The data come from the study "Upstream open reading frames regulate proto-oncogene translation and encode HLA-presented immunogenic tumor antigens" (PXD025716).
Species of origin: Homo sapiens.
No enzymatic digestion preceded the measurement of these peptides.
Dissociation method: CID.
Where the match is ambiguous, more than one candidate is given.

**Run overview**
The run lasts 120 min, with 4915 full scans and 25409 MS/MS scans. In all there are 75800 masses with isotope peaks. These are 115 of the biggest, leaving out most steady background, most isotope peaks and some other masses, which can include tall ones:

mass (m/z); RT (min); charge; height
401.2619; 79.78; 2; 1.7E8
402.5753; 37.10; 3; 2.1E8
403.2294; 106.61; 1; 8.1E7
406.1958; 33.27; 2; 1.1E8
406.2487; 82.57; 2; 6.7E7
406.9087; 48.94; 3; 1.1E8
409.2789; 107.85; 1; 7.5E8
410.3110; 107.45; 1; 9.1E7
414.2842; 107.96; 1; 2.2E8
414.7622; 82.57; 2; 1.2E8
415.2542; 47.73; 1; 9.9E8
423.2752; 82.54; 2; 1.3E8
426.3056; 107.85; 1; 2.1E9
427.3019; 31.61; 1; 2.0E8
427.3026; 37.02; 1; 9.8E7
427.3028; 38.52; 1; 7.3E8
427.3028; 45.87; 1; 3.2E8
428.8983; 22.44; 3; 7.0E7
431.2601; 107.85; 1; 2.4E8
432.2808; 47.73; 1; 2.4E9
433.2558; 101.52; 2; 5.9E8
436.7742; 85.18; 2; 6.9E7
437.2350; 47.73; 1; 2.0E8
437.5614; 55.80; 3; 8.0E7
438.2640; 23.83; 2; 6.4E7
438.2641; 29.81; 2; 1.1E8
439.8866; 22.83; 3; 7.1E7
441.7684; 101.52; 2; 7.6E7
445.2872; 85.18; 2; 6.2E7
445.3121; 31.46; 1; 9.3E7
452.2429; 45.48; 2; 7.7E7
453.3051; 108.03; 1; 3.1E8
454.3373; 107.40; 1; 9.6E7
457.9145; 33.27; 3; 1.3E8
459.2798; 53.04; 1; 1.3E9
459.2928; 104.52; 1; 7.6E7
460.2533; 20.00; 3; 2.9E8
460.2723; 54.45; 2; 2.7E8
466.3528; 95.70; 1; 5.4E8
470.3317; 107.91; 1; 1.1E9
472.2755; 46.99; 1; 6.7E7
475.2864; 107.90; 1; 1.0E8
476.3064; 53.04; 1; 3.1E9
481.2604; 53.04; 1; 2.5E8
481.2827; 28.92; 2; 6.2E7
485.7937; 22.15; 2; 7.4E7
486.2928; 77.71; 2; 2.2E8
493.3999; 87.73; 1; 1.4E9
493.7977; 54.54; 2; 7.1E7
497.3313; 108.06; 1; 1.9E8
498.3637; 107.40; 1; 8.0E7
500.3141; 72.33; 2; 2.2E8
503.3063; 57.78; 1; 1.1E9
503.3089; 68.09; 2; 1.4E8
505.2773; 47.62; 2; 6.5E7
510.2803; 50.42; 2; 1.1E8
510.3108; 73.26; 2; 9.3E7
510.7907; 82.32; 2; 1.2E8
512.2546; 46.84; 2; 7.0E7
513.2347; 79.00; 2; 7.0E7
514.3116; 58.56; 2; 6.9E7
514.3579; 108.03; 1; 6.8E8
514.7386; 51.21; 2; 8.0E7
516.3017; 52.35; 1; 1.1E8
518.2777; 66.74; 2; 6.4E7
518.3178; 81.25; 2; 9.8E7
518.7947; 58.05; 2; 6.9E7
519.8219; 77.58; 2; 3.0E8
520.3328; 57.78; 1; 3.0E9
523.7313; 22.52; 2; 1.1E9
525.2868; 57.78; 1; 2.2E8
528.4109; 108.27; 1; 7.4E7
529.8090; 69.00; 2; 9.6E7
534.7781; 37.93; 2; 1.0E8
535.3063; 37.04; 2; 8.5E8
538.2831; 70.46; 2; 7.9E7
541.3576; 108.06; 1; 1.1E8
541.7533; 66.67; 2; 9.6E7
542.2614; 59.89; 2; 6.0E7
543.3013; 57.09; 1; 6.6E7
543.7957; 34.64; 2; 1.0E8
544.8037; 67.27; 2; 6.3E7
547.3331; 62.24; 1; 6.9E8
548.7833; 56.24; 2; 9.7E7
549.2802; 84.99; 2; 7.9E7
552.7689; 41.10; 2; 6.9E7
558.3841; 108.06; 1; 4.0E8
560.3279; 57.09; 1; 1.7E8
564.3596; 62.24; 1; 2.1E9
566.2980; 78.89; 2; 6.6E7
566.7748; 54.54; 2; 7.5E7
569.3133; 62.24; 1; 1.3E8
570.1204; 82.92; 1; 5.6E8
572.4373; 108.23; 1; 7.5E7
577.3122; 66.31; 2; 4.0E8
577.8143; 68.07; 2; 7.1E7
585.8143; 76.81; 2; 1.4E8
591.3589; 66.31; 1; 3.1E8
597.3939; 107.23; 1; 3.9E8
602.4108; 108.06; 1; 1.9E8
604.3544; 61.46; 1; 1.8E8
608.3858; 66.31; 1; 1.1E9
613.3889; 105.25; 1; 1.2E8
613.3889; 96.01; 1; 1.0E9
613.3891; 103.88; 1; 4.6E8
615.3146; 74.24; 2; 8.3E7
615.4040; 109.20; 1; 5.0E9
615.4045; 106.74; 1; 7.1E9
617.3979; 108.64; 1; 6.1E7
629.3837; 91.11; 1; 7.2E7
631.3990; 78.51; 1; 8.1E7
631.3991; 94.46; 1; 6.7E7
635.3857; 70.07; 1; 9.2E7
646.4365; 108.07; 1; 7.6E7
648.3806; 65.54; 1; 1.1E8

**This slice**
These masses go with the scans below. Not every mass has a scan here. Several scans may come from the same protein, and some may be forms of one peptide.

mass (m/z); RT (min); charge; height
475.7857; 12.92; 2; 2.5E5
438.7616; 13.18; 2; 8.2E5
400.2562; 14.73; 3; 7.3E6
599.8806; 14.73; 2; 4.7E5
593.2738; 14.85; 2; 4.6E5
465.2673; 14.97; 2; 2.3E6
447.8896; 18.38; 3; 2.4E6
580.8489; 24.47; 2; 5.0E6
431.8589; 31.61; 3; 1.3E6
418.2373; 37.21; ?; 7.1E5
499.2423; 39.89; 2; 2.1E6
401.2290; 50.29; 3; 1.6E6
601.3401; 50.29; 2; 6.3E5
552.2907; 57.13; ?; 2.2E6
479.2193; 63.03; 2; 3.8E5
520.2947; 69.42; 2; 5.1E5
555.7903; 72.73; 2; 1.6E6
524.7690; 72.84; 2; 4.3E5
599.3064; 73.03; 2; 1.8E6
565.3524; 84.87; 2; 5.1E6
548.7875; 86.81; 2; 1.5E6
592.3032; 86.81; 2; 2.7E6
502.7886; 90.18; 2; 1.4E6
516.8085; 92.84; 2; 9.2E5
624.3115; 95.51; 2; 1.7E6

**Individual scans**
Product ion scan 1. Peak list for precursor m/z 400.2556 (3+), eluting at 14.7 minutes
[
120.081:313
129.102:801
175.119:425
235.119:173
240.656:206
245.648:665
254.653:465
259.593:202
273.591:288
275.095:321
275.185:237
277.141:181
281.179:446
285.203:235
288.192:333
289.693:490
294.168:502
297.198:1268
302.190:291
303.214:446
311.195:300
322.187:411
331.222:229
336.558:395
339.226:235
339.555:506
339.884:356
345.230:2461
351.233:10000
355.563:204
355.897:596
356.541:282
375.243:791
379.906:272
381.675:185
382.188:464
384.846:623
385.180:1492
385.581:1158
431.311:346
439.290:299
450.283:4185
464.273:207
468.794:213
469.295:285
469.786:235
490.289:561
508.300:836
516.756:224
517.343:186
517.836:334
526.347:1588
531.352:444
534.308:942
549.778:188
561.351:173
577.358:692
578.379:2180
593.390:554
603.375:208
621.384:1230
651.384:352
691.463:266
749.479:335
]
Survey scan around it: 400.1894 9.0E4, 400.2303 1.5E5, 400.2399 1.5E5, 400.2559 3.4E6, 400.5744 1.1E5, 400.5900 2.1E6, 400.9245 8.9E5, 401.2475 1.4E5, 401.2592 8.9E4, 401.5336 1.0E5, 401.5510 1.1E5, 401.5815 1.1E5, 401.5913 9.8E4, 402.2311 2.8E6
Best candidate: HRITIKKRF
Match confidence: 99%
Runners-up: none
From: H/ACA ribonucleoprotein complex subunit 3 (NOP10, Q9NPE3)
Marked peaks: 120.081 -> immonium F | 245.648 -> b4-H2O²⁺ | 254.653 -> b4²⁺ | 277.141 -> b2-NH3 | 281.179 -> y4-NH3²⁺ | 289.693 -> y4²⁺ | 294.168 -> b2 | 302.190 -> b5-H2O²⁺ | 311.195 -> b5²⁺ | 322.187 -> y2 | 375.243 -> b6²⁺ | 439.290 -> b7²⁺ | 450.283 -> y3 | 490.289 -> b4-H2O | 508.300 -> b4 | 517.343 -> b8²⁺ | 531.352 -> y8²⁺ | 561.351 -> y4-NH3 | 578.379 -> y4 | 593.390 -> a5 | 603.375 -> b5-H2O | 621.384 -> b5 | 691.463 -> y5 | 749.479 -> b6

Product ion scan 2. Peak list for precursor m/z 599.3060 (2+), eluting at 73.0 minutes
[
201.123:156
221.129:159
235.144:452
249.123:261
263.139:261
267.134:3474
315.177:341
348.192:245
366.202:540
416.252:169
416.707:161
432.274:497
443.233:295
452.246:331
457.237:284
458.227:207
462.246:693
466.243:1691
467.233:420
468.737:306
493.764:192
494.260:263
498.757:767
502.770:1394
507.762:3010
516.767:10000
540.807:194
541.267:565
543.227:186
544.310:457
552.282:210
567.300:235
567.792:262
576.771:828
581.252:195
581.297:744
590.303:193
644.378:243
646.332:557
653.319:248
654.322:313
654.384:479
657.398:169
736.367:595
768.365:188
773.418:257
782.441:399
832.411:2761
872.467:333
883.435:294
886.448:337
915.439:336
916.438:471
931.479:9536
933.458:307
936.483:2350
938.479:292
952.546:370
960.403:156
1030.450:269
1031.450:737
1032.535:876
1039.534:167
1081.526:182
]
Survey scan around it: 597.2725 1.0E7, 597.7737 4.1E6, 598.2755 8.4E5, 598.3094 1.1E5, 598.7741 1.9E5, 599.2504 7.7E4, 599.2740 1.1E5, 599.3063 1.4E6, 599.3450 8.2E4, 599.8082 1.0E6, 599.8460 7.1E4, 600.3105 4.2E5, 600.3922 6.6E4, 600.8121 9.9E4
Best candidate: SARFPSWVTF
Match confidence: 99%
Runners-up: none
From: Stonin-2 (STON2, Q8WXE9)
Marked peaks: 201.123 -> int(VT) | 249.123 -> y2-H2O | 267.134 -> y2 | 315.177 -> b3 | 348.192 -> y3-H2O | 366.202 -> y3 | 416.707 -> b7²⁺ | 457.237 -> b8-H2O²⁺ | 462.246 -> b4 | 466.243 -> b8²⁺ | 507.762 -> b9-H2O²⁺ | 516.767 -> b9²⁺ | 552.282 -> y4 | 590.303 -> p-H2O²⁺ | 646.332 -> b6 | 736.367 -> y6 | 832.411 -> b7 | 883.435 -> y7 | 931.479 -> b8 | 1032.535 -> b9 | 1039.534 -> y8

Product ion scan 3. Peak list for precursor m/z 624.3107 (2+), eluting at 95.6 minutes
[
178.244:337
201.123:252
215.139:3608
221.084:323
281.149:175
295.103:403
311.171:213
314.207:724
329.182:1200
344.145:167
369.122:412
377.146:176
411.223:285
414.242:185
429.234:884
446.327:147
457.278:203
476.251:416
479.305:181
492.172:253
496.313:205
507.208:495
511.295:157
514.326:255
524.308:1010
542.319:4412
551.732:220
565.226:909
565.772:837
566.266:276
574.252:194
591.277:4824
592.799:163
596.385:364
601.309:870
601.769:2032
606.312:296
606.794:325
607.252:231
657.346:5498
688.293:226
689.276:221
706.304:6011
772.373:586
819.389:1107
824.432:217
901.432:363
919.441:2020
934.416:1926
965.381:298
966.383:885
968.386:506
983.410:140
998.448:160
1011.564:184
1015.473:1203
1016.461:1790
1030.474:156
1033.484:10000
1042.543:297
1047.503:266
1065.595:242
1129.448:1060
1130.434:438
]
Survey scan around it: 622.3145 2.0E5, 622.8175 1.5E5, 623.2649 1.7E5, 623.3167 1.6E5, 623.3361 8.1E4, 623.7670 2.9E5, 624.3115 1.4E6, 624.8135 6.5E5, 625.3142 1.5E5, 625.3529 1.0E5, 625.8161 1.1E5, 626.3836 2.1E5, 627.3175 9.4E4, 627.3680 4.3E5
Best candidate: SLLDLDDFNPV
Match confidence: 99%
Runners-up: none
From: AP-3 complex subunit beta-1 (AP3B1, O00203)
Marked peaks: 201.123 -> b2 | 215.139 -> y2 | 311.171 -> y3-H2O | 314.207 -> b3 | 329.182 -> y3 | 344.145 -> int(DLD) | 377.146 -> int(DFN) | 411.223 -> b4-H2O | 429.234 -> b4 | 476.251 -> y4 | 492.172 -> int(DDFN) | 514.326 -> a5 | 524.308 -> b5-H2O | 542.319 -> b5 | 574.252 -> y5-NH3 | 591.277 -> y5 | 657.346 -> b6 | 688.293 -> y6-H2O | 689.276 -> y6-NH3 | 706.304 -> y6 | 772.373 -> b7 | 819.389 -> y7 | 901.432 -> b8-H2O | 919.441 -> b8 | 934.416 -> y8 | 1015.473 -> b9-H2O | 1016.461 -> b9-NH3 | 1030.474 -> y9-NH3 | 1033.484 -> b9 | 1047.503 -> y9

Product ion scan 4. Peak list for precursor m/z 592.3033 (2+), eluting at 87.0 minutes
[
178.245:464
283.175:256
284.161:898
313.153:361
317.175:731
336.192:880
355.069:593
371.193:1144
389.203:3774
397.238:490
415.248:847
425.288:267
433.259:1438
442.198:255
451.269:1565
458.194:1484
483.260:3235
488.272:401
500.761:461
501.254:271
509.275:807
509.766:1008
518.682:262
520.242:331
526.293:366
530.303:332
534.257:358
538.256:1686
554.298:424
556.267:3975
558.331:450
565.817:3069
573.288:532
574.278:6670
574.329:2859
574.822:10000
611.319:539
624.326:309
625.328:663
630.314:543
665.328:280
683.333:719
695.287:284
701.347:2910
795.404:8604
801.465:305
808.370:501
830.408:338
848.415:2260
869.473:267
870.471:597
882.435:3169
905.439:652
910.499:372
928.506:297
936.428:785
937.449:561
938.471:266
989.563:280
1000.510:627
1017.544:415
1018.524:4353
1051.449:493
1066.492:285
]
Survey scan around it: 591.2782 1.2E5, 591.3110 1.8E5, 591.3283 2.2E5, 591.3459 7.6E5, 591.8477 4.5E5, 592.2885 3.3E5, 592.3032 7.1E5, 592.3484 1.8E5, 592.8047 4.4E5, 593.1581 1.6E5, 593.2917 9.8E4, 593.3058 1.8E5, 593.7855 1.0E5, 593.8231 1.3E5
Best candidate: STISPSGAFGLF
Match confidence: 99%
Runners-up: none
From: AP-3 complex subunit beta-1 (AP3B1, O00203)
Marked peaks: 284.161 -> b3-H2O | 313.153 -> int(PSGA) | 336.192 -> y3 | 371.193 -> b4-H2O | 389.203 -> b4 | 483.260 -> y4 | 554.298 -> y5 | 573.288 -> b6 | 611.319 -> y6 | 630.314 -> b7 | 683.333 -> b8-H2O | 701.347 -> b8 | 795.404 -> y8 | 830.408 -> b9-H2O | 848.415 -> b9 | 882.435 -> y9 | 905.439 -> b10 | 1000.510 -> b11-H2O | 1018.524 -> b11

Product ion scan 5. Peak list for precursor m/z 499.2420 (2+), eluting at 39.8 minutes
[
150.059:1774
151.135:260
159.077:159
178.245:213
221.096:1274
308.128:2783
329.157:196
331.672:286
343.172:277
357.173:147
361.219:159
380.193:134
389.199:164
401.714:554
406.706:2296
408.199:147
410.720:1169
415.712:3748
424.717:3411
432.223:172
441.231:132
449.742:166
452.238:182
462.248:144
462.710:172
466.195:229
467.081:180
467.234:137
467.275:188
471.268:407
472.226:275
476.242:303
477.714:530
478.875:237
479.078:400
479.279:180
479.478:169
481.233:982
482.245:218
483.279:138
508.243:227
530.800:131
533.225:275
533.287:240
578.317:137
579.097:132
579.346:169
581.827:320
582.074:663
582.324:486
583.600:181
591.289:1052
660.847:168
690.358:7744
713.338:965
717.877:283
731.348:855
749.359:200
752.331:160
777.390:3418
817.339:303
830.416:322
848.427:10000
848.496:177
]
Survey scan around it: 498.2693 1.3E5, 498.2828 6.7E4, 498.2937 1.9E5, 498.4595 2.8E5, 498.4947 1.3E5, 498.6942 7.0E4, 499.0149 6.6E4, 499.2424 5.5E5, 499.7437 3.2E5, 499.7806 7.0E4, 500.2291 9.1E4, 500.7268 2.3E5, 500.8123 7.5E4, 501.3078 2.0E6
Best candidate: ARDFTVSAM
Match confidence: 99%
Runners-up: none
From: Eukaryotic initiation factor 4A-I (EIF4A1, P60842)
Marked peaks: 150.059 -> y1 | 159.077 -> int(SA) | 221.096 -> y2 | 308.128 -> y3 | 343.172 -> b3 | 380.193 -> b7-H2O²⁺ | 389.199 -> b7²⁺ | 415.712 -> b8-H2O²⁺ | 424.717 -> b8²⁺ | 472.226 -> b4-H2O | 508.243 -> y5 | 591.289 -> b5 | 690.358 -> b6 | 752.331 -> y7-H2O | 777.390 -> b7 | 830.416 -> b8-H2O | 848.427 -> b8

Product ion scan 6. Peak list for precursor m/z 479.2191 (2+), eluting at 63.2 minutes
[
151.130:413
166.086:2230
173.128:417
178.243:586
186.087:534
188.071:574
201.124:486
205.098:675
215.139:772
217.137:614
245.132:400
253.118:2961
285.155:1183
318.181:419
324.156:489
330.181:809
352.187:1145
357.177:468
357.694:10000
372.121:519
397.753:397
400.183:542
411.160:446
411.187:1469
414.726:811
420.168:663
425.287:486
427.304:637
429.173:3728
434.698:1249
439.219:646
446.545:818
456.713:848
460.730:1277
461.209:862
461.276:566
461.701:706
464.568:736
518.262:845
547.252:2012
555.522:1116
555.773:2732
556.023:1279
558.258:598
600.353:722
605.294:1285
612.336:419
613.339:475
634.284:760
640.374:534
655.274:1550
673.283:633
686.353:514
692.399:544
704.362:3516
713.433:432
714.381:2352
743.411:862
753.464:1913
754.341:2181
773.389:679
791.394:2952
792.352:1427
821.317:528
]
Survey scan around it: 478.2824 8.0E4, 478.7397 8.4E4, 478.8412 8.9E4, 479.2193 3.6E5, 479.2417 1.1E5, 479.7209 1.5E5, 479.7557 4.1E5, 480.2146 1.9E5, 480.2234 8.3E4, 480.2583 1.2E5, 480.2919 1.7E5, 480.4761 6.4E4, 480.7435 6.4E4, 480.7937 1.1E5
Best candidate: NAVDFSGTF
Match confidence: 99%
Runners-up: none
From: Thrombospondin-1 (THBS1, P07996)
Marked peaks: 166.086 -> y1 | 186.087 -> b2 | 285.155 -> b3 | 324.156 -> y3 | 400.183 -> b4 | 411.187 -> y4 | 547.252 -> b5 | 558.258 -> y5 | 634.284 -> b6 | 655.274 -> y6-H2O | 673.283 -> y6 | 754.341 -> y7-H2O | 792.352 -> b8
Likely also present: LYGPSSVSF, 2+, precursor 478.74. Ions: 253.118 -> y2 | 352.187 -> y3 | 439.219 -> y4 | 518.262 -> b5 | 605.294 -> b6 | 704.362 -> b7 | 791.394 -> b8

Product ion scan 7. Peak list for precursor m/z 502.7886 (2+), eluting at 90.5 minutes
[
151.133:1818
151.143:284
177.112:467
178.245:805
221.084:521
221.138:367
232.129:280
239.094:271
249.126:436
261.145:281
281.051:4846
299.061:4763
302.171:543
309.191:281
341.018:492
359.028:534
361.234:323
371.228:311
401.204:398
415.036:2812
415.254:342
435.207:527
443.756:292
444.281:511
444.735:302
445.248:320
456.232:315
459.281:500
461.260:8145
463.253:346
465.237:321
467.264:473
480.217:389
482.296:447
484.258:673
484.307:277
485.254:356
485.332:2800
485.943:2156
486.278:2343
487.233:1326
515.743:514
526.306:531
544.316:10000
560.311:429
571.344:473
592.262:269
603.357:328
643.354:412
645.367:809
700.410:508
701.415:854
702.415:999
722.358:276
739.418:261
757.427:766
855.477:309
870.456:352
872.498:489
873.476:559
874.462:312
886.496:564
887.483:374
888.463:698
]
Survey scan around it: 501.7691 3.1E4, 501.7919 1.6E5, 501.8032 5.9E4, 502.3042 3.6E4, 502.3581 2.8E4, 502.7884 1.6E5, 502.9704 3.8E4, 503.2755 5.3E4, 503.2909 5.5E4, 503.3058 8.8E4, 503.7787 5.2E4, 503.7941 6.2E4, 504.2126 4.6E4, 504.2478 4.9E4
Best candidate: SLMLVTVEL
Match confidence: 98%
Runners-up: none
From: AP-3 complex subunit beta-1 (AP3B1, O00203)
Marked peaks: 261.145 -> y2 | 445.248 -> b4 | 461.260 -> y4 | 526.306 -> b5-H2O | 544.316 -> b5 | 645.367 -> b6 | 873.476 -> b8

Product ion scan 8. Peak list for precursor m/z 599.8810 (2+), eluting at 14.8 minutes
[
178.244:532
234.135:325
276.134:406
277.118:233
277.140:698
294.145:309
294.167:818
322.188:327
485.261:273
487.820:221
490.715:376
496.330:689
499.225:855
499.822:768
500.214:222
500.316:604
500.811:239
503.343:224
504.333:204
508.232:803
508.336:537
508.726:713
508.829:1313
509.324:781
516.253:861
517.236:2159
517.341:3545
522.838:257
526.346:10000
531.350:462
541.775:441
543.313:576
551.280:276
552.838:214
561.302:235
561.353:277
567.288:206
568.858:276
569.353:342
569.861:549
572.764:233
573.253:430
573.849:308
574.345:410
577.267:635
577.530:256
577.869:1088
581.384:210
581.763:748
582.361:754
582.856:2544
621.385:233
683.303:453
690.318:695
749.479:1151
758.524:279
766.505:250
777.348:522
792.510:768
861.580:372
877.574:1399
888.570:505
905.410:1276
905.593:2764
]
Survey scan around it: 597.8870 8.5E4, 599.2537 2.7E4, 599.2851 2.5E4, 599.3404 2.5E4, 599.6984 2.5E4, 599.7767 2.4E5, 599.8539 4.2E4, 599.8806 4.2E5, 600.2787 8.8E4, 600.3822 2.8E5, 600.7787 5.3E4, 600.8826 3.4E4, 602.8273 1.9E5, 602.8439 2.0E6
Same neutral mass as scan 1, at another charge and at about the same time. The peaks in common include scan 1's b2, b5, b6, b8²⁺, y2 and y8²⁺.
Best candidate: HRITIKKRF
Match confidence: 99%
Runners-up: none
From: H/ACA ribonucleoprotein complex subunit 3 (NOP10, Q9NPE3)
Marked peaks: 277.140 -> b2-NH3 | 294.167 -> b2 | 322.188 -> y2 | 508.336 -> b8-H2O²⁺ | 508.829 -> b8-NH3²⁺ | 517.341 -> b8²⁺ | 522.838 -> y8-NH3²⁺ | 531.350 -> y8²⁺ | 561.353 -> y4-NH3 | 621.385 -> b5 | 749.479 -> b6 | 792.510 -> y6 | 877.574 -> b7 | 888.570 -> y7-NH3 | 905.593 -> y7
Likely also present: GRSSQSSSQQF, 2+, precursor 599.78. Ions: 294.145 -> y2 | 516.253 -> b5 | 683.303 -> y6 | 690.318 -> b7 | 777.348 -> b8 | 905.410 -> b9

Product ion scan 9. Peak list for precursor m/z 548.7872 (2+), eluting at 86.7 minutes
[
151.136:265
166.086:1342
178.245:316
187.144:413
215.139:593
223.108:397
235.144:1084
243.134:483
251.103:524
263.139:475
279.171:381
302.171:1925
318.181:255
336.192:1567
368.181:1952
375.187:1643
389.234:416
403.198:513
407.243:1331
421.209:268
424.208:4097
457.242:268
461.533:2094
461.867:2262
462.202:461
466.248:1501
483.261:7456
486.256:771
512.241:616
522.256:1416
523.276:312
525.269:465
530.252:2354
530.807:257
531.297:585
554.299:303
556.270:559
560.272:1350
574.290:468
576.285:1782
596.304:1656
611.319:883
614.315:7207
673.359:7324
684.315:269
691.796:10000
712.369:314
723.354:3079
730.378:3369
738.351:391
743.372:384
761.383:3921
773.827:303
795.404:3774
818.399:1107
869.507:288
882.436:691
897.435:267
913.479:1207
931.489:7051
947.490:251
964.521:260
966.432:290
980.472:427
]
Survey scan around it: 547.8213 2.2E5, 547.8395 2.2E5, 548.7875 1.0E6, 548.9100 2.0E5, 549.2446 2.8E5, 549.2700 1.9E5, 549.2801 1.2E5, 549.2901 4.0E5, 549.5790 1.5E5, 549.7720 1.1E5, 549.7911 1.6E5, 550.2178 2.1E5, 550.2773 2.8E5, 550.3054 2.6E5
Compared with scan 4, this peptide measures about 87.03 Da lighter. Shared peaks include that scan's y3, y4, y5, y6, y8 and y9. Shifted by that mass: that scan's b4 to 302.171 (b3 here), b6 to 486.256 (b5 here), b8 to 614.315 (b7 here), b9 to 761.383 (b8 here), b10 to 818.399 (b9 here).
Best candidate: TISPSGAFGLF
Match confidence: 99%
Runners-up: none
From: AP-3 complex subunit beta-1 (AP3B1, O00203)
Marked peaks: 166.086 -> y1 | 187.144 -> a2 | 215.139 -> b2 | 279.171 -> y2 | 302.171 -> b3 | 318.181 -> y3-H2O | 336.192 -> y3 | 483.261 -> y4 | 486.256 -> b5 | 525.269 -> b6-H2O | 554.299 -> y5 | 596.304 -> b7-H2O | 611.319 -> y6 | 614.315 -> b7 | 743.372 -> b8-H2O | 761.383 -> b8 | 795.404 -> y8 | 818.399 -> b9 | 882.436 -> y9 | 913.479 -> b10-H2O | 931.489 -> b10
Likely also present: SLPDFGISYV, 2+, precursor 549.28. Ions: 368.181 -> y3 | 560.272 -> b5 | 730.378 -> b7 | 897.435 -> y8 | 980.472 -> b9

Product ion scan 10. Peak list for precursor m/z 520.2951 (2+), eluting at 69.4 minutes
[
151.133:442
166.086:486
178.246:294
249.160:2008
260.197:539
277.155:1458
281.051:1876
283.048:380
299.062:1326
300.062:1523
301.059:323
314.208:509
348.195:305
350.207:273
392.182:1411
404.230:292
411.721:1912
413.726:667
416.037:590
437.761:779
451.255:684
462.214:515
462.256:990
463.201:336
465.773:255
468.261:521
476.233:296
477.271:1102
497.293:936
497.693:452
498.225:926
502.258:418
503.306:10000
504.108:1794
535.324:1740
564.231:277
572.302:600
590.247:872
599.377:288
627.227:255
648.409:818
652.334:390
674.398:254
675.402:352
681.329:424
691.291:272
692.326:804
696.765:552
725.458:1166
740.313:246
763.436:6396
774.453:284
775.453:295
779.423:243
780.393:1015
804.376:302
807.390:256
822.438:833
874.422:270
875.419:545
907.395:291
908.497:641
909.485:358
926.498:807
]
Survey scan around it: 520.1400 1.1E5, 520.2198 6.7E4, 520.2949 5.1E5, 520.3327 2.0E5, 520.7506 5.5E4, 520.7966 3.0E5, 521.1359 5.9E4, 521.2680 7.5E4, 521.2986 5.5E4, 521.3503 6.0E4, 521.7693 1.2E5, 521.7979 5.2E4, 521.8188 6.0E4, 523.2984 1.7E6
Best candidate: IYDIFQKL
Match confidence: 99%
Runners-up: none
From: Eukaryotic initiation factor 4A-I (EIF4A1, P60842)
Marked peaks: 249.160 -> a2 | 260.197 -> y2 | 277.155 -> b2 | 392.182 -> b3 | 404.230 -> int(FQK) | 535.324 -> y4 | 648.409 -> y5 | 652.334 -> b5 | 763.436 -> y6 | 780.393 -> b6 | 908.497 -> b7 | 926.498 -> y7

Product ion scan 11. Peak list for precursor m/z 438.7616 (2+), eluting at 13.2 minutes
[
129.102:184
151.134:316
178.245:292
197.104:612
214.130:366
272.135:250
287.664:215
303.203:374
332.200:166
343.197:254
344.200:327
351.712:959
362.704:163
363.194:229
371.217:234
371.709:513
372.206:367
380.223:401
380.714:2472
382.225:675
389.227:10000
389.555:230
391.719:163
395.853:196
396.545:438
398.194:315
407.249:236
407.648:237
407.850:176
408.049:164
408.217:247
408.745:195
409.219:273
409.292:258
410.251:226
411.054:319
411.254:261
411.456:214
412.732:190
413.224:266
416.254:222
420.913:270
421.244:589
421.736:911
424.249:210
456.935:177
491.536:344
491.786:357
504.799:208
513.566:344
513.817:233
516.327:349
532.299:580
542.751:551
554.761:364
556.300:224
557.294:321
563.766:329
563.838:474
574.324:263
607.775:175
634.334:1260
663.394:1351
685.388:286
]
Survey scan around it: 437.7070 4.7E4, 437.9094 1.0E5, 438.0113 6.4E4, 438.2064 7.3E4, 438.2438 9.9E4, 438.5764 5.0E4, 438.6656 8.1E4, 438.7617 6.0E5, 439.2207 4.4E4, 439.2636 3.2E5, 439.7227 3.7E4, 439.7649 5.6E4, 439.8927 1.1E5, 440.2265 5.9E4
Best candidate: GRFGRKGV
Match confidence: 99%
Runners-up: none
From: Eukaryotic initiation factor 4A-I (EIF4A1, P60842) (or a close relative)
Marked peaks: 197.104 -> b2-NH3 | 214.130 -> b2 | 287.664 -> b5²⁺ | 303.203 -> y3 | 332.200 -> y6²⁺ | 343.197 -> b6-NH3²⁺ | 351.712 -> b6²⁺ | 371.217 -> b7-H2O²⁺ | 371.709 -> b7-NH3²⁺ | 380.223 -> b7²⁺ | 410.251 -> y7²⁺ | 516.327 -> y5 | 557.294 -> b5-NH3 | 574.324 -> b5 | 663.394 -> y6 | 685.388 -> b6-NH3

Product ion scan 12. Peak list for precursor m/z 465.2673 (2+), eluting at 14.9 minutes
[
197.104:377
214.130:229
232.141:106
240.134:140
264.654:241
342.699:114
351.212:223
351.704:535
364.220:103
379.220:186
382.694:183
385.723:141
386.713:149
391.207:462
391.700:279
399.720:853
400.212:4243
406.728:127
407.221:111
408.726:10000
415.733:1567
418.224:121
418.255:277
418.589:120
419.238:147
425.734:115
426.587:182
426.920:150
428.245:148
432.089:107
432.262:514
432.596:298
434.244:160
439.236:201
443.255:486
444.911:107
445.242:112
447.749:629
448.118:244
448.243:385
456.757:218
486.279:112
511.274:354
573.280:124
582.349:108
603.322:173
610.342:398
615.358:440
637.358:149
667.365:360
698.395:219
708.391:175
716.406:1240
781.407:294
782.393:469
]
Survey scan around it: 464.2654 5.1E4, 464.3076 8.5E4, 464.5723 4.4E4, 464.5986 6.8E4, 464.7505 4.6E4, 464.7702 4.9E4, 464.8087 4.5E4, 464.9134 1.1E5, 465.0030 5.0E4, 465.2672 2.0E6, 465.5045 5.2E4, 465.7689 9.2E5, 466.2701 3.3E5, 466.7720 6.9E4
Best candidate: GRTGRVGNL
Match confidence: 99%
Runners-up: none
From: ATP-dependent RNA helicase DDX3X (DDX3X, O00571) (or a close relative)
Marked peaks: 197.104 -> b2-NH3 | 214.130 -> b2 | 264.654 -> b5²⁺ | 342.699 -> b7²⁺ | 391.207 -> b8-NH3²⁺ | 399.720 -> b8²⁺ | 428.245 -> y8-NH3²⁺ | 456.757 -> p-NH3²⁺ | 511.274 -> b5-NH3 | 610.342 -> b6-NH3 | 615.358 -> y6 | 667.365 -> b7-NH3 | 698.395 -> y7-H2O | 716.406 -> y7 | 781.407 -> b8-NH3

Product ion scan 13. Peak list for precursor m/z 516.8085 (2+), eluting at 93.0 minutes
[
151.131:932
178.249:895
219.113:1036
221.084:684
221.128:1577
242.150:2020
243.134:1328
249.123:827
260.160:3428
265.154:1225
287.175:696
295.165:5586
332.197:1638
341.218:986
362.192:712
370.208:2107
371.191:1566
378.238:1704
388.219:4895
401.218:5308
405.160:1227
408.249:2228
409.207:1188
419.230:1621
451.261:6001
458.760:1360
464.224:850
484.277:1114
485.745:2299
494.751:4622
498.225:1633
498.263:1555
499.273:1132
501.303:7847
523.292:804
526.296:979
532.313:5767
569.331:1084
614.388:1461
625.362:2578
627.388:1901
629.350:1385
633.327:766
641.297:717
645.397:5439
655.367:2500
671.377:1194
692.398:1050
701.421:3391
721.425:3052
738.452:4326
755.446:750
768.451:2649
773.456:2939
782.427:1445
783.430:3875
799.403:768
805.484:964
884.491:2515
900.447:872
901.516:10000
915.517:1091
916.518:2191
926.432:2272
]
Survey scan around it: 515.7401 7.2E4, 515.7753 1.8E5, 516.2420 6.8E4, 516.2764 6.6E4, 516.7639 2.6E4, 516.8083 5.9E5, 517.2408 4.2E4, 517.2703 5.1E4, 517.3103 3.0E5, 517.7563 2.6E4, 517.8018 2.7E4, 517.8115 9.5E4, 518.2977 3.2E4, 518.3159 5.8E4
Best candidate: FAISILQQI
Match confidence: 50%
Runners-up: FAISILQQL, probability 50%
From: Eukaryotic initiation factor 4A-I (EIF4A1, P60842) (or a close relative)
Marked peaks (top candidate): 219.113 -> b2 | 242.150 -> y2-H2O | 243.134 -> y2-NH3 | 260.160 -> y2 | 332.197 -> b3 | 370.208 -> y3-H2O | 371.191 -> y3-NH3 | 388.219 -> y3 | 401.218 -> b4-H2O | 419.230 -> b4 | 484.277 -> y4-NH3 | 501.303 -> y4 | 532.313 -> b5 | 614.388 -> y5 | 627.388 -> b6-H2O | 645.397 -> b6 | 701.421 -> y6 | 755.446 -> b7-H2O | 773.456 -> b7 | 884.491 -> b8-NH3 | 901.516 -> b8
Likely also present: NLIANVLYL, 2+, precursor 516.81. Ions: 295.165 -> y2 | 341.218 -> b3 | 408.249 -> y3 | 526.296 -> b5 | 625.362 -> b6 | 692.398 -> y6 | 738.452 -> b7 | 805.484 -> y7

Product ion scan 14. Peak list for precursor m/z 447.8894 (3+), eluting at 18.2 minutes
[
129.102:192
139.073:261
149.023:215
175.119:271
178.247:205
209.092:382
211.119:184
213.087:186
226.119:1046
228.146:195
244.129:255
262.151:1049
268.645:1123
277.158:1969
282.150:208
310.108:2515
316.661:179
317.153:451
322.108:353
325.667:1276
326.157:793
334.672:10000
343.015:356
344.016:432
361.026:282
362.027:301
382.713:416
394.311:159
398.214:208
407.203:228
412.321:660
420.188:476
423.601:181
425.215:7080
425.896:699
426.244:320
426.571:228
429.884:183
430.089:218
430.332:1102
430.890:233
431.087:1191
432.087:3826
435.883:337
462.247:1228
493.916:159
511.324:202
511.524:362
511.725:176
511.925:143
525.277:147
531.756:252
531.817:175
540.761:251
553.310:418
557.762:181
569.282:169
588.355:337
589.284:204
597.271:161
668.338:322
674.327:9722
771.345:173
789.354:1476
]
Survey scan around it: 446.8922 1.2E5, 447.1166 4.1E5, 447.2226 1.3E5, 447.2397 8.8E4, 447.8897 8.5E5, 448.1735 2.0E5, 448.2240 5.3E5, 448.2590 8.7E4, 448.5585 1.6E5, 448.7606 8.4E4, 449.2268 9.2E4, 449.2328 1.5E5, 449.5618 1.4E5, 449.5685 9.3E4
Best candidate: ARFSPDDKYSR
Match confidence: 99%
Runners-up: none
From: H/ACA ribonucleoprotein complex subunit 3 (NOP10, Q9NPE3)
Marked peaks: 175.119 -> y1 | 211.119 -> b2-NH3 | 213.087 -> int(PD) | 228.146 -> b2 | 244.129 -> int(DK) | 262.151 -> y2 | 268.645 -> y4-NH3²⁺ | 277.158 -> y4²⁺ | 325.667 -> y5-H2O²⁺ | 326.157 -> y5-NH3²⁺ | 334.672 -> y5²⁺ | 407.203 -> y3-H2O | 425.215 -> y3 | 462.247 -> b4 | 531.756 -> b9-H2O²⁺ | 540.761 -> b9²⁺ | 553.310 -> y4 | 557.762 -> y9²⁺ | 668.338 -> y5 | 674.327 -> b6 | 771.345 -> b7-H2O | 789.354 -> b7

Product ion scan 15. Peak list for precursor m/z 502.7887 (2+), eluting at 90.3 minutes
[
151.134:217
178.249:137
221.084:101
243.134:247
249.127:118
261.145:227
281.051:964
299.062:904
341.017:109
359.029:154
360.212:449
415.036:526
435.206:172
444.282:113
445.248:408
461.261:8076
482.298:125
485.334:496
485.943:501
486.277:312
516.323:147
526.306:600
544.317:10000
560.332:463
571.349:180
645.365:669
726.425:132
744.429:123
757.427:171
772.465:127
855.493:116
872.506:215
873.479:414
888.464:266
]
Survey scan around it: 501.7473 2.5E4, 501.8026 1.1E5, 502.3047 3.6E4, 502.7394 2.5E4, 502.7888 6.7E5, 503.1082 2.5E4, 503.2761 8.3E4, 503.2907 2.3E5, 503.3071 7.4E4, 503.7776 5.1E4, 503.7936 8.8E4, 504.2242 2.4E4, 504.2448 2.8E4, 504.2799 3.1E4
The same precursor as scan 7 and at about the same time. Shared peaks include that scan's b4, b5, b6, b8, y2 and y4.
Best candidate: SLMLVTVEL
Match confidence: 99%
Runners-up: none
From: AP-3 complex subunit beta-1 (AP3B1, O00203)
Marked peaks: 243.134 -> y2-H2O | 261.145 -> y2 | 360.212 -> y3 | 445.248 -> b4 | 461.261 -> y4 | 516.323 -> a5 | 526.306 -> b5-H2O | 544.317 -> b5 | 560.332 -> y5 | 645.365 -> b6 | 726.425 -> b7-H2O | 744.429 -> b7 | 873.479 -> b8
Likely also present: TLATIAWMV, 2+, precursor 503.28. Ions: 249.127 -> y2 | 435.206 -> y3 | 571.349 -> b6 | 757.427 -> b7 | 888.464 -> b8

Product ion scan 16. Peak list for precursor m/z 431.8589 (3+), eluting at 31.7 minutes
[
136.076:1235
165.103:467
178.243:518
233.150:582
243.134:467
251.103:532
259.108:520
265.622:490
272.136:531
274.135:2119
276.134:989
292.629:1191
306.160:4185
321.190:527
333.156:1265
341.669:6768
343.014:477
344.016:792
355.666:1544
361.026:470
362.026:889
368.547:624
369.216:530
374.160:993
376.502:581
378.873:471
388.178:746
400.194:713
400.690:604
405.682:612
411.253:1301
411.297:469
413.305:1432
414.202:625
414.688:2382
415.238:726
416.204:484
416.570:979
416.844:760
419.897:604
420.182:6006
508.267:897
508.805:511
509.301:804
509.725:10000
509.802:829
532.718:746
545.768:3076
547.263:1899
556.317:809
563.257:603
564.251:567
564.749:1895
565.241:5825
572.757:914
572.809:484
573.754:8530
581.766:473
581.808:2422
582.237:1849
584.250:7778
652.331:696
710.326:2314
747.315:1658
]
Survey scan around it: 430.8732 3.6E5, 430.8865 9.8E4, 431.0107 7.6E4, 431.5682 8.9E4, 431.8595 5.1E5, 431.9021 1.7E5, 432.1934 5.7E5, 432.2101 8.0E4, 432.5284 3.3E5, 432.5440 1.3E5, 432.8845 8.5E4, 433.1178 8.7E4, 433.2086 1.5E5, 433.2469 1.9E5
Best candidate: FQRDYYDRM
Match confidence: 99%
Runners-up: none
From: Heterogeneous nuclear ribonucleoproteins C1/C2 (HNRNPC, P07910)
Marked peaks: 136.076 -> immonium Y | 259.108 -> b2-NH3 | 265.622 -> b4-NH3²⁺ | 272.136 -> int(RD) | 274.135 -> b4²⁺ | 276.134 -> b2 | 292.629 -> y4²⁺ | 306.160 -> y2 | 355.666 -> b5²⁺ | 374.160 -> y5²⁺ | 400.194 -> int(QRD) | 509.725 -> y7²⁺ | 547.263 -> b4 | 563.257 -> int(QRDY) | 564.251 -> b8-NH3²⁺ | 564.749 -> y8-H2O²⁺ | 565.241 -> y8-NH3²⁺ | 572.757 -> b8²⁺ | 573.754 -> y8²⁺ | 584.250 -> y4 | 710.326 -> b5 | 747.315 -> y5

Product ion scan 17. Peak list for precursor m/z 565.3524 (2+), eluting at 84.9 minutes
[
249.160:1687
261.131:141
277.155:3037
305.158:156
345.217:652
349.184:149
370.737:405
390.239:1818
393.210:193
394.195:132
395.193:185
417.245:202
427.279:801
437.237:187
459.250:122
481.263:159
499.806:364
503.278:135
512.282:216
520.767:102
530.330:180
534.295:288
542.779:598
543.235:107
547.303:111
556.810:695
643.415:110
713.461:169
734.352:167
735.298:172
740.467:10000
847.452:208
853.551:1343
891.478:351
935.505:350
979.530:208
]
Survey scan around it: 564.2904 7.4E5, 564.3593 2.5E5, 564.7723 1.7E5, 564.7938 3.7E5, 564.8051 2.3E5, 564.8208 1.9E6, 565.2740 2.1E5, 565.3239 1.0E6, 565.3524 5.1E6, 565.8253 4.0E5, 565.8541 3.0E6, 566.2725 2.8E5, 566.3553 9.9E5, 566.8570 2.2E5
Best candidate: YLIPLLERL
Match confidence: 99%
Runners-up: none
From: Probable ATP-dependent RNA helicase DDX6 (DDX6, P26196)
Marked peaks: 249.160 -> a2 | 277.155 -> b2 | 370.737 -> y6²⁺ | 390.239 -> b3 | 417.245 -> y3 | 427.279 -> y7²⁺ | 499.806 -> b8²⁺ | 530.330 -> y4 | 643.415 -> y5 | 713.461 -> b6 | 740.467 -> y6 | 853.551 -> y7

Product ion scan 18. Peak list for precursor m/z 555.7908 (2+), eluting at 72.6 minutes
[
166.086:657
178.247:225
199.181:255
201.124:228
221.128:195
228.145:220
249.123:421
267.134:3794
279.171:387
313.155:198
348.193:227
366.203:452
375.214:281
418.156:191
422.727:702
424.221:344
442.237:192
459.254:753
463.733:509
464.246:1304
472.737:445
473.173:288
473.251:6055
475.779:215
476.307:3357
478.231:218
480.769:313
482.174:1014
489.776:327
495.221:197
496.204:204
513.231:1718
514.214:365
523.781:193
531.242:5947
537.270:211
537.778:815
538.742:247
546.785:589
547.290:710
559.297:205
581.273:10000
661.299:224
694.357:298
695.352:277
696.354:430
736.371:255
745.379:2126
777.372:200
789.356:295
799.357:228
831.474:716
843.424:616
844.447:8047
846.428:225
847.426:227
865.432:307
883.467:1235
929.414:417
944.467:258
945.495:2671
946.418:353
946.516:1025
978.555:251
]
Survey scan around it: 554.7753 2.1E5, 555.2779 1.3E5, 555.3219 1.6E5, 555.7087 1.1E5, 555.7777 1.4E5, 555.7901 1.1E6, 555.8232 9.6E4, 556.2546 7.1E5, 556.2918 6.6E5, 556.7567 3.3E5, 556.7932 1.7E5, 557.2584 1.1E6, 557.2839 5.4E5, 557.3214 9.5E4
Relative to scan 2, this peptide measures about 87.03 Da lighter. Recurring here: scan 2's y2, y3 and y6. Moved by the same mass: that scan's b3 to 228.145 (b2 here), b4 to 375.214 (b3 here), b6 to 559.297 (b5 here), b7 to 745.379 (b6 here), b8 to 844.447 (b7 here).
Best candidate: ARFPSWVTF
Match confidence: 99%
Runners-up: none
From: Stonin-2 (STON2, Q8WXE9)
Marked peaks: 166.086 -> y1 | 201.124 -> int(VT) | 228.145 -> b2 | 249.123 -> y2-H2O | 267.134 -> y2 | 348.193 -> y3-H2O | 366.203 -> y3 | 375.214 -> b3 | 422.727 -> b7²⁺ | 464.246 -> b8-H2O²⁺ | 473.251 -> b8²⁺ | 546.785 -> p-H2O²⁺ | 547.290 -> p-H2O²⁺ isotope | 559.297 -> b5 | 736.371 -> y6 | 745.379 -> b6 | 844.447 -> b7 | 865.432 -> y7-H2O | 945.495 -> b8

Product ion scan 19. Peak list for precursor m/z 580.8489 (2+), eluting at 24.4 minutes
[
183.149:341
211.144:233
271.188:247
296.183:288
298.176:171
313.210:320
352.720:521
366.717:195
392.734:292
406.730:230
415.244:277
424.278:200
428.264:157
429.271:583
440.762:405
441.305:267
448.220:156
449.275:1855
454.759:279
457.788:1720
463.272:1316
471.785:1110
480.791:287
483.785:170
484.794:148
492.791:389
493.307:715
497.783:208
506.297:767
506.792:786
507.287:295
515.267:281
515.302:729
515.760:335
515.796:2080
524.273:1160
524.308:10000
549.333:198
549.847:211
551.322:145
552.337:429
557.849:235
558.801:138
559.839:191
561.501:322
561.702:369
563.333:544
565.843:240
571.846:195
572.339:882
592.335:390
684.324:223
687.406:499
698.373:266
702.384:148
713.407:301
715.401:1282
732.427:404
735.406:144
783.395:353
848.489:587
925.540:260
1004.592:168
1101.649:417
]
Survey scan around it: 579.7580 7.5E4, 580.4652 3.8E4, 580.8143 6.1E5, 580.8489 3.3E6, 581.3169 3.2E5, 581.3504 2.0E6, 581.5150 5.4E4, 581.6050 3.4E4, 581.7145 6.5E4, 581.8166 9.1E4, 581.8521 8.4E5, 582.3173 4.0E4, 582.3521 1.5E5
Best candidate: RRKQYPISL
Match confidence: 99%
Runners-up: none
From: ATP-dependent RNA helicase DDX3X (DDX3X, O00571) (or a close relative)
Marked peaks: 296.183 -> b2-NH3 | 298.176 -> int(PIS) | 313.210 -> b2 | 366.717 -> b5²⁺ | 406.730 -> b6-NH3²⁺ | 415.244 -> b6²⁺ | 424.278 -> b3-NH3 | 429.271 -> y4 | 441.305 -> b3 | 463.272 -> b7-NH3²⁺ | 471.785 -> b7²⁺ | 506.297 -> b8-H2O²⁺ | 506.792 -> b8-NH3²⁺ | 515.302 -> b8²⁺ | 552.337 -> b4-NH3 | 571.846 -> p-H2O²⁺ | 572.339 -> p-NH3²⁺ | 592.335 -> y5 | 702.384 -> y6-H2O | 715.401 -> b5-NH3 | 732.427 -> b5 | 848.489 -> y7 | 925.540 -> b7-NH3 | 1004.592 -> y8

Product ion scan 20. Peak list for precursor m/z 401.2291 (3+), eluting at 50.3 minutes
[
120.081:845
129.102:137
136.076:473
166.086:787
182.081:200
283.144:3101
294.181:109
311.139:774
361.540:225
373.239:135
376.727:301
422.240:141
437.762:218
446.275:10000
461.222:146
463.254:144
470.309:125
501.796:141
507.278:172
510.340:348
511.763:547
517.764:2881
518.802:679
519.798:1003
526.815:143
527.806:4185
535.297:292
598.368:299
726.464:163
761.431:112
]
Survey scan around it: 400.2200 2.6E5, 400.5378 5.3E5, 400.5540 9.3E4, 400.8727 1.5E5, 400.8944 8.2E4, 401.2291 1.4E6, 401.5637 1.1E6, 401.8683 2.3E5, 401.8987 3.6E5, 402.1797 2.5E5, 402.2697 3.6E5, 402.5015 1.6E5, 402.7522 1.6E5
Best candidate: FYSRLLQKF
Match confidence: 99%
Runners-up: none
From: Protein zwilch homolog (ZWILCH, Q9H900)
Marked peaks: 120.081 -> immonium F | 136.076 -> immonium Y | 166.086 -> y1 | 283.144 -> a2 | 294.181 -> y2 | 311.139 -> b2 | 422.240 -> y3 | 437.762 -> y7-NH3²⁺ | 446.275 -> y7²⁺ | 470.309 -> int(SRLL) | 518.802 -> b8²⁺ | 527.806 -> y8²⁺

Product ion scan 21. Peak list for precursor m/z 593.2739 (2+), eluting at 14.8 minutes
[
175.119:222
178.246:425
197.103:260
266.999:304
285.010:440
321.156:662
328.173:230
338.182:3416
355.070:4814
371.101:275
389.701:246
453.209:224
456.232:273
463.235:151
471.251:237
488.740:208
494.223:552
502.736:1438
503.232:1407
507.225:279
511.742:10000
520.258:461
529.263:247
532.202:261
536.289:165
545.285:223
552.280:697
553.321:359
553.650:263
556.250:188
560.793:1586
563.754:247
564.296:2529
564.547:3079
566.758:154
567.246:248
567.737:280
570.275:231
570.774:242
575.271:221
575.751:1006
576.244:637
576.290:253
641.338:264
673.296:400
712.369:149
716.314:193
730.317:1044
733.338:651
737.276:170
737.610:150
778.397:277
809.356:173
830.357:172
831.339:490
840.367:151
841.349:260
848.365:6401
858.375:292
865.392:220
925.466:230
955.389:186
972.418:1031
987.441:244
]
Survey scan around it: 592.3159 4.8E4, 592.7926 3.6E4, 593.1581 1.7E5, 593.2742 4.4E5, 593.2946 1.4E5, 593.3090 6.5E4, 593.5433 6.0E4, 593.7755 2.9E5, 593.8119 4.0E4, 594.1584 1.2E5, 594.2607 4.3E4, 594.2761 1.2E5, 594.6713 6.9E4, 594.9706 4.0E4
Best candidate: GRNQGGYDRY
Match confidence: 99%
Runners-up: none
From: RNA-binding protein 3 (RBM3, P98179)
Marked peaks: 197.103 -> b2-NH3 | 321.156 -> y2-NH3 | 328.173 -> b3 | 338.182 -> y2 | 453.209 -> y3 | 456.232 -> b4 | 494.223 -> b9-NH3²⁺ | 502.736 -> b9²⁺ | 556.250 -> y9-NH3²⁺ | 570.275 -> b6 | 673.296 -> y5 | 716.314 -> b7-NH3 | 730.317 -> y6 | 733.338 -> b7 | 830.357 -> b8-H2O | 831.339 -> b8-NH3 | 840.367 -> y7-H2O | 841.349 -> y7-NH3 | 848.365 -> b8 | 858.375 -> y7 | 955.389 -> y8-NH3 | 972.418 -> y8 | 987.441 -> b9-NH3

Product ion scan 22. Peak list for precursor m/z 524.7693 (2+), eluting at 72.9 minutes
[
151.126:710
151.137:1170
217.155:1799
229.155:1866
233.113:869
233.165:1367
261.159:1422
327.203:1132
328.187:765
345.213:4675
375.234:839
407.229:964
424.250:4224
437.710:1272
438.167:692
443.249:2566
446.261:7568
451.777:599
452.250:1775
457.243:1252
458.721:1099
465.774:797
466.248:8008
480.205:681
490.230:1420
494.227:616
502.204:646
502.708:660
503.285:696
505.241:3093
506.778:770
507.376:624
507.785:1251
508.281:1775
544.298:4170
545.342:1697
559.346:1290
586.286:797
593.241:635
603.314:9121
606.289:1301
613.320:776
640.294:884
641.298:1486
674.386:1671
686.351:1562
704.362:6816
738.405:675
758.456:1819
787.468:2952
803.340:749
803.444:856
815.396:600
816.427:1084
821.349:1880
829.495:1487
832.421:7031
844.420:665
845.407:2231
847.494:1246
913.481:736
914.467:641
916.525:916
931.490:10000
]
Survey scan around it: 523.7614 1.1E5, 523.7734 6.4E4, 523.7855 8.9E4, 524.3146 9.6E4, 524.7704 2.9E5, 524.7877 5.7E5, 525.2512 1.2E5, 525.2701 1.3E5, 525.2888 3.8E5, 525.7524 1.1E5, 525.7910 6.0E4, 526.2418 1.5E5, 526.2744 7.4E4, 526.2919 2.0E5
Best candidate: SVFGNTPLDV
Match confidence: 90%
Runners-up: none
From: Tricarboxylate transport protein, mitochondrial (SLC25A1, P53007)
Marked peaks: 233.113 -> y2 | 328.187 -> y3-H2O | 443.249 -> y4 | 505.241 -> b5 | 544.298 -> y5 | 606.289 -> b6 | 816.427 -> b8 | 844.420 -> y8-H2O | 845.407 -> y8-NH3
Likely also present: VFDQLTQVV, 2+, precursor 524.79. Ions: 217.155 -> y2 | 345.213 -> y3 | 446.261 -> y4 | 490.230 -> b4 | 559.346 -> y5 | 603.314 -> b5 | 704.362 -> b6 | 832.421 -> b7 | 931.490 -> b8

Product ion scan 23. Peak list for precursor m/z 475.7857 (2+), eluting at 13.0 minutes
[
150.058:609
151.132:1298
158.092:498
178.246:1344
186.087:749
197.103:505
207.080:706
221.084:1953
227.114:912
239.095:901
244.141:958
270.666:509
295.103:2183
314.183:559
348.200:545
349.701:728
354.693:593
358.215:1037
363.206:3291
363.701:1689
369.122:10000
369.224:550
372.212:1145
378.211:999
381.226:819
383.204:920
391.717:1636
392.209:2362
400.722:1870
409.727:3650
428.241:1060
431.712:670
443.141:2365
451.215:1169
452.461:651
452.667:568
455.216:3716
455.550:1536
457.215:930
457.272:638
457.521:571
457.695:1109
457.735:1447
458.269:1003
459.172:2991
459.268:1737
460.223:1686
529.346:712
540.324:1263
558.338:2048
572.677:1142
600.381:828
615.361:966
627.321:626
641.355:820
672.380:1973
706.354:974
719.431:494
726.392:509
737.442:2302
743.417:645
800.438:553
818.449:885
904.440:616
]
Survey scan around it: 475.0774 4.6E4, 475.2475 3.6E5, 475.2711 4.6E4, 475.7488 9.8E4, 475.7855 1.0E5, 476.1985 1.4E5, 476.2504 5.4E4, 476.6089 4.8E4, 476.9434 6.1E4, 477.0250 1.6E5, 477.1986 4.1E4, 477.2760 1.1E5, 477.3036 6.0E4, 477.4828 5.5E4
Best candidate: GRHAVVVGR
Match confidence: 90%
Runners-up: none
From: C-1-tetrahydrofolate synthase, cytoplasmic (MTHFD1, P11586)
Marked peaks: 158.092 -> y1-NH3 | 197.103 -> b2-NH3 | 314.183 -> y3-NH3 | 369.224 -> y7²⁺ | 529.346 -> y5 | 600.381 -> y6 | 719.431 -> b7 | 737.442 -> y7

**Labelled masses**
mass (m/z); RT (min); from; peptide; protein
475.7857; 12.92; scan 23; GRHAVVVGR; MTHFD1
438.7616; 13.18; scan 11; GRFGRKGV; EIF4A1 (or a close relative)
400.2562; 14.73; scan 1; HRITIKKRF; NOP10
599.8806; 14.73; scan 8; HRITIKKRF; NOP10
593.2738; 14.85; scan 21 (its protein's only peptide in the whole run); GRNQGGYDRY; RBM3 (rests on one peptide)
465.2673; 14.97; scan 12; GRTGRVGNL; DDX3X (or a close relative)
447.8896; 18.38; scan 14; ARFSPDDKYSR; NOP10
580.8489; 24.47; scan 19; RRKQYPISL; DDX3X (or a close relative)
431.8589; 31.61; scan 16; FQRDYYDRM; HNRNPC
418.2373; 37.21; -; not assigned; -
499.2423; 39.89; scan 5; ARDFTVSAM; EIF4A1
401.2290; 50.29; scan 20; FYSRLLQKF; ZWILCH
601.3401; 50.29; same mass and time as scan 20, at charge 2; FYSRLLQKF; ZWILCH
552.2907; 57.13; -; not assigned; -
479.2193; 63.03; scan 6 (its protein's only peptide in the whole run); NAVDFSGTF; THBS1 (rests on one peptide)
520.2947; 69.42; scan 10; IYDIFQKL; EIF4A1
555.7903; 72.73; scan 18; ARFPSWVTF; STON2
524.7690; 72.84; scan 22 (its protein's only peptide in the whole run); SVFGNTPLDV; SLC25A1 (rests on one peptide)
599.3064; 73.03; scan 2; SARFPSWVTF; STON2
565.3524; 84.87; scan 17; YLIPLLERL; DDX6
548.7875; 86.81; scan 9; TISPSGAFGLF; AP3B1
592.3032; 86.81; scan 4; STISPSGAFGLF; AP3B1
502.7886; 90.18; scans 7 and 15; SLMLVTVEL; AP3B1
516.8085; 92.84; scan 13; FAISILQQI (I or L uncertain); EIF4A1 (or a close relative)
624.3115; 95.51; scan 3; SLLDLDDFNPV; AP3B1

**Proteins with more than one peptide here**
- Scans 1, 8 and 14: 2 peptides of H/ACA ribonucleoprotein complex subunit 3 (NOP10, Q9NPE3). These scans cover residues 33-52 of its 64 residues.
- Scans 2 and 18: 2 peptides of Stonin-2 (STON2, Q8WXE9). These scans cover residues 226-235 of its 905 residues.
- Scans 3, 4, 7, 9 and 15: 4 peptides of AP-3 complex subunit beta-1 (AP3B1, O00203). These scans cover residues 26-37, 817-827 and 1054-1062 of its 1094 residues.
- Scans 5, 10, 11 and 13: 4 peptides of Eukaryotic initiation factor 4A-I (EIF4A1, P60842). These scans cover residues 86-94, 196-203, 294-302 and 364-371 of its 406 residues. 2 of the peptides could also come from a close relative.
- Scans 12 and 19: 2 peptides of ATP-dependent RNA helicase DDX3X (DDX3X, O00571). These scans cover residues 262-270 and 530-538 of its 662 residues. Each could also come from a close relative.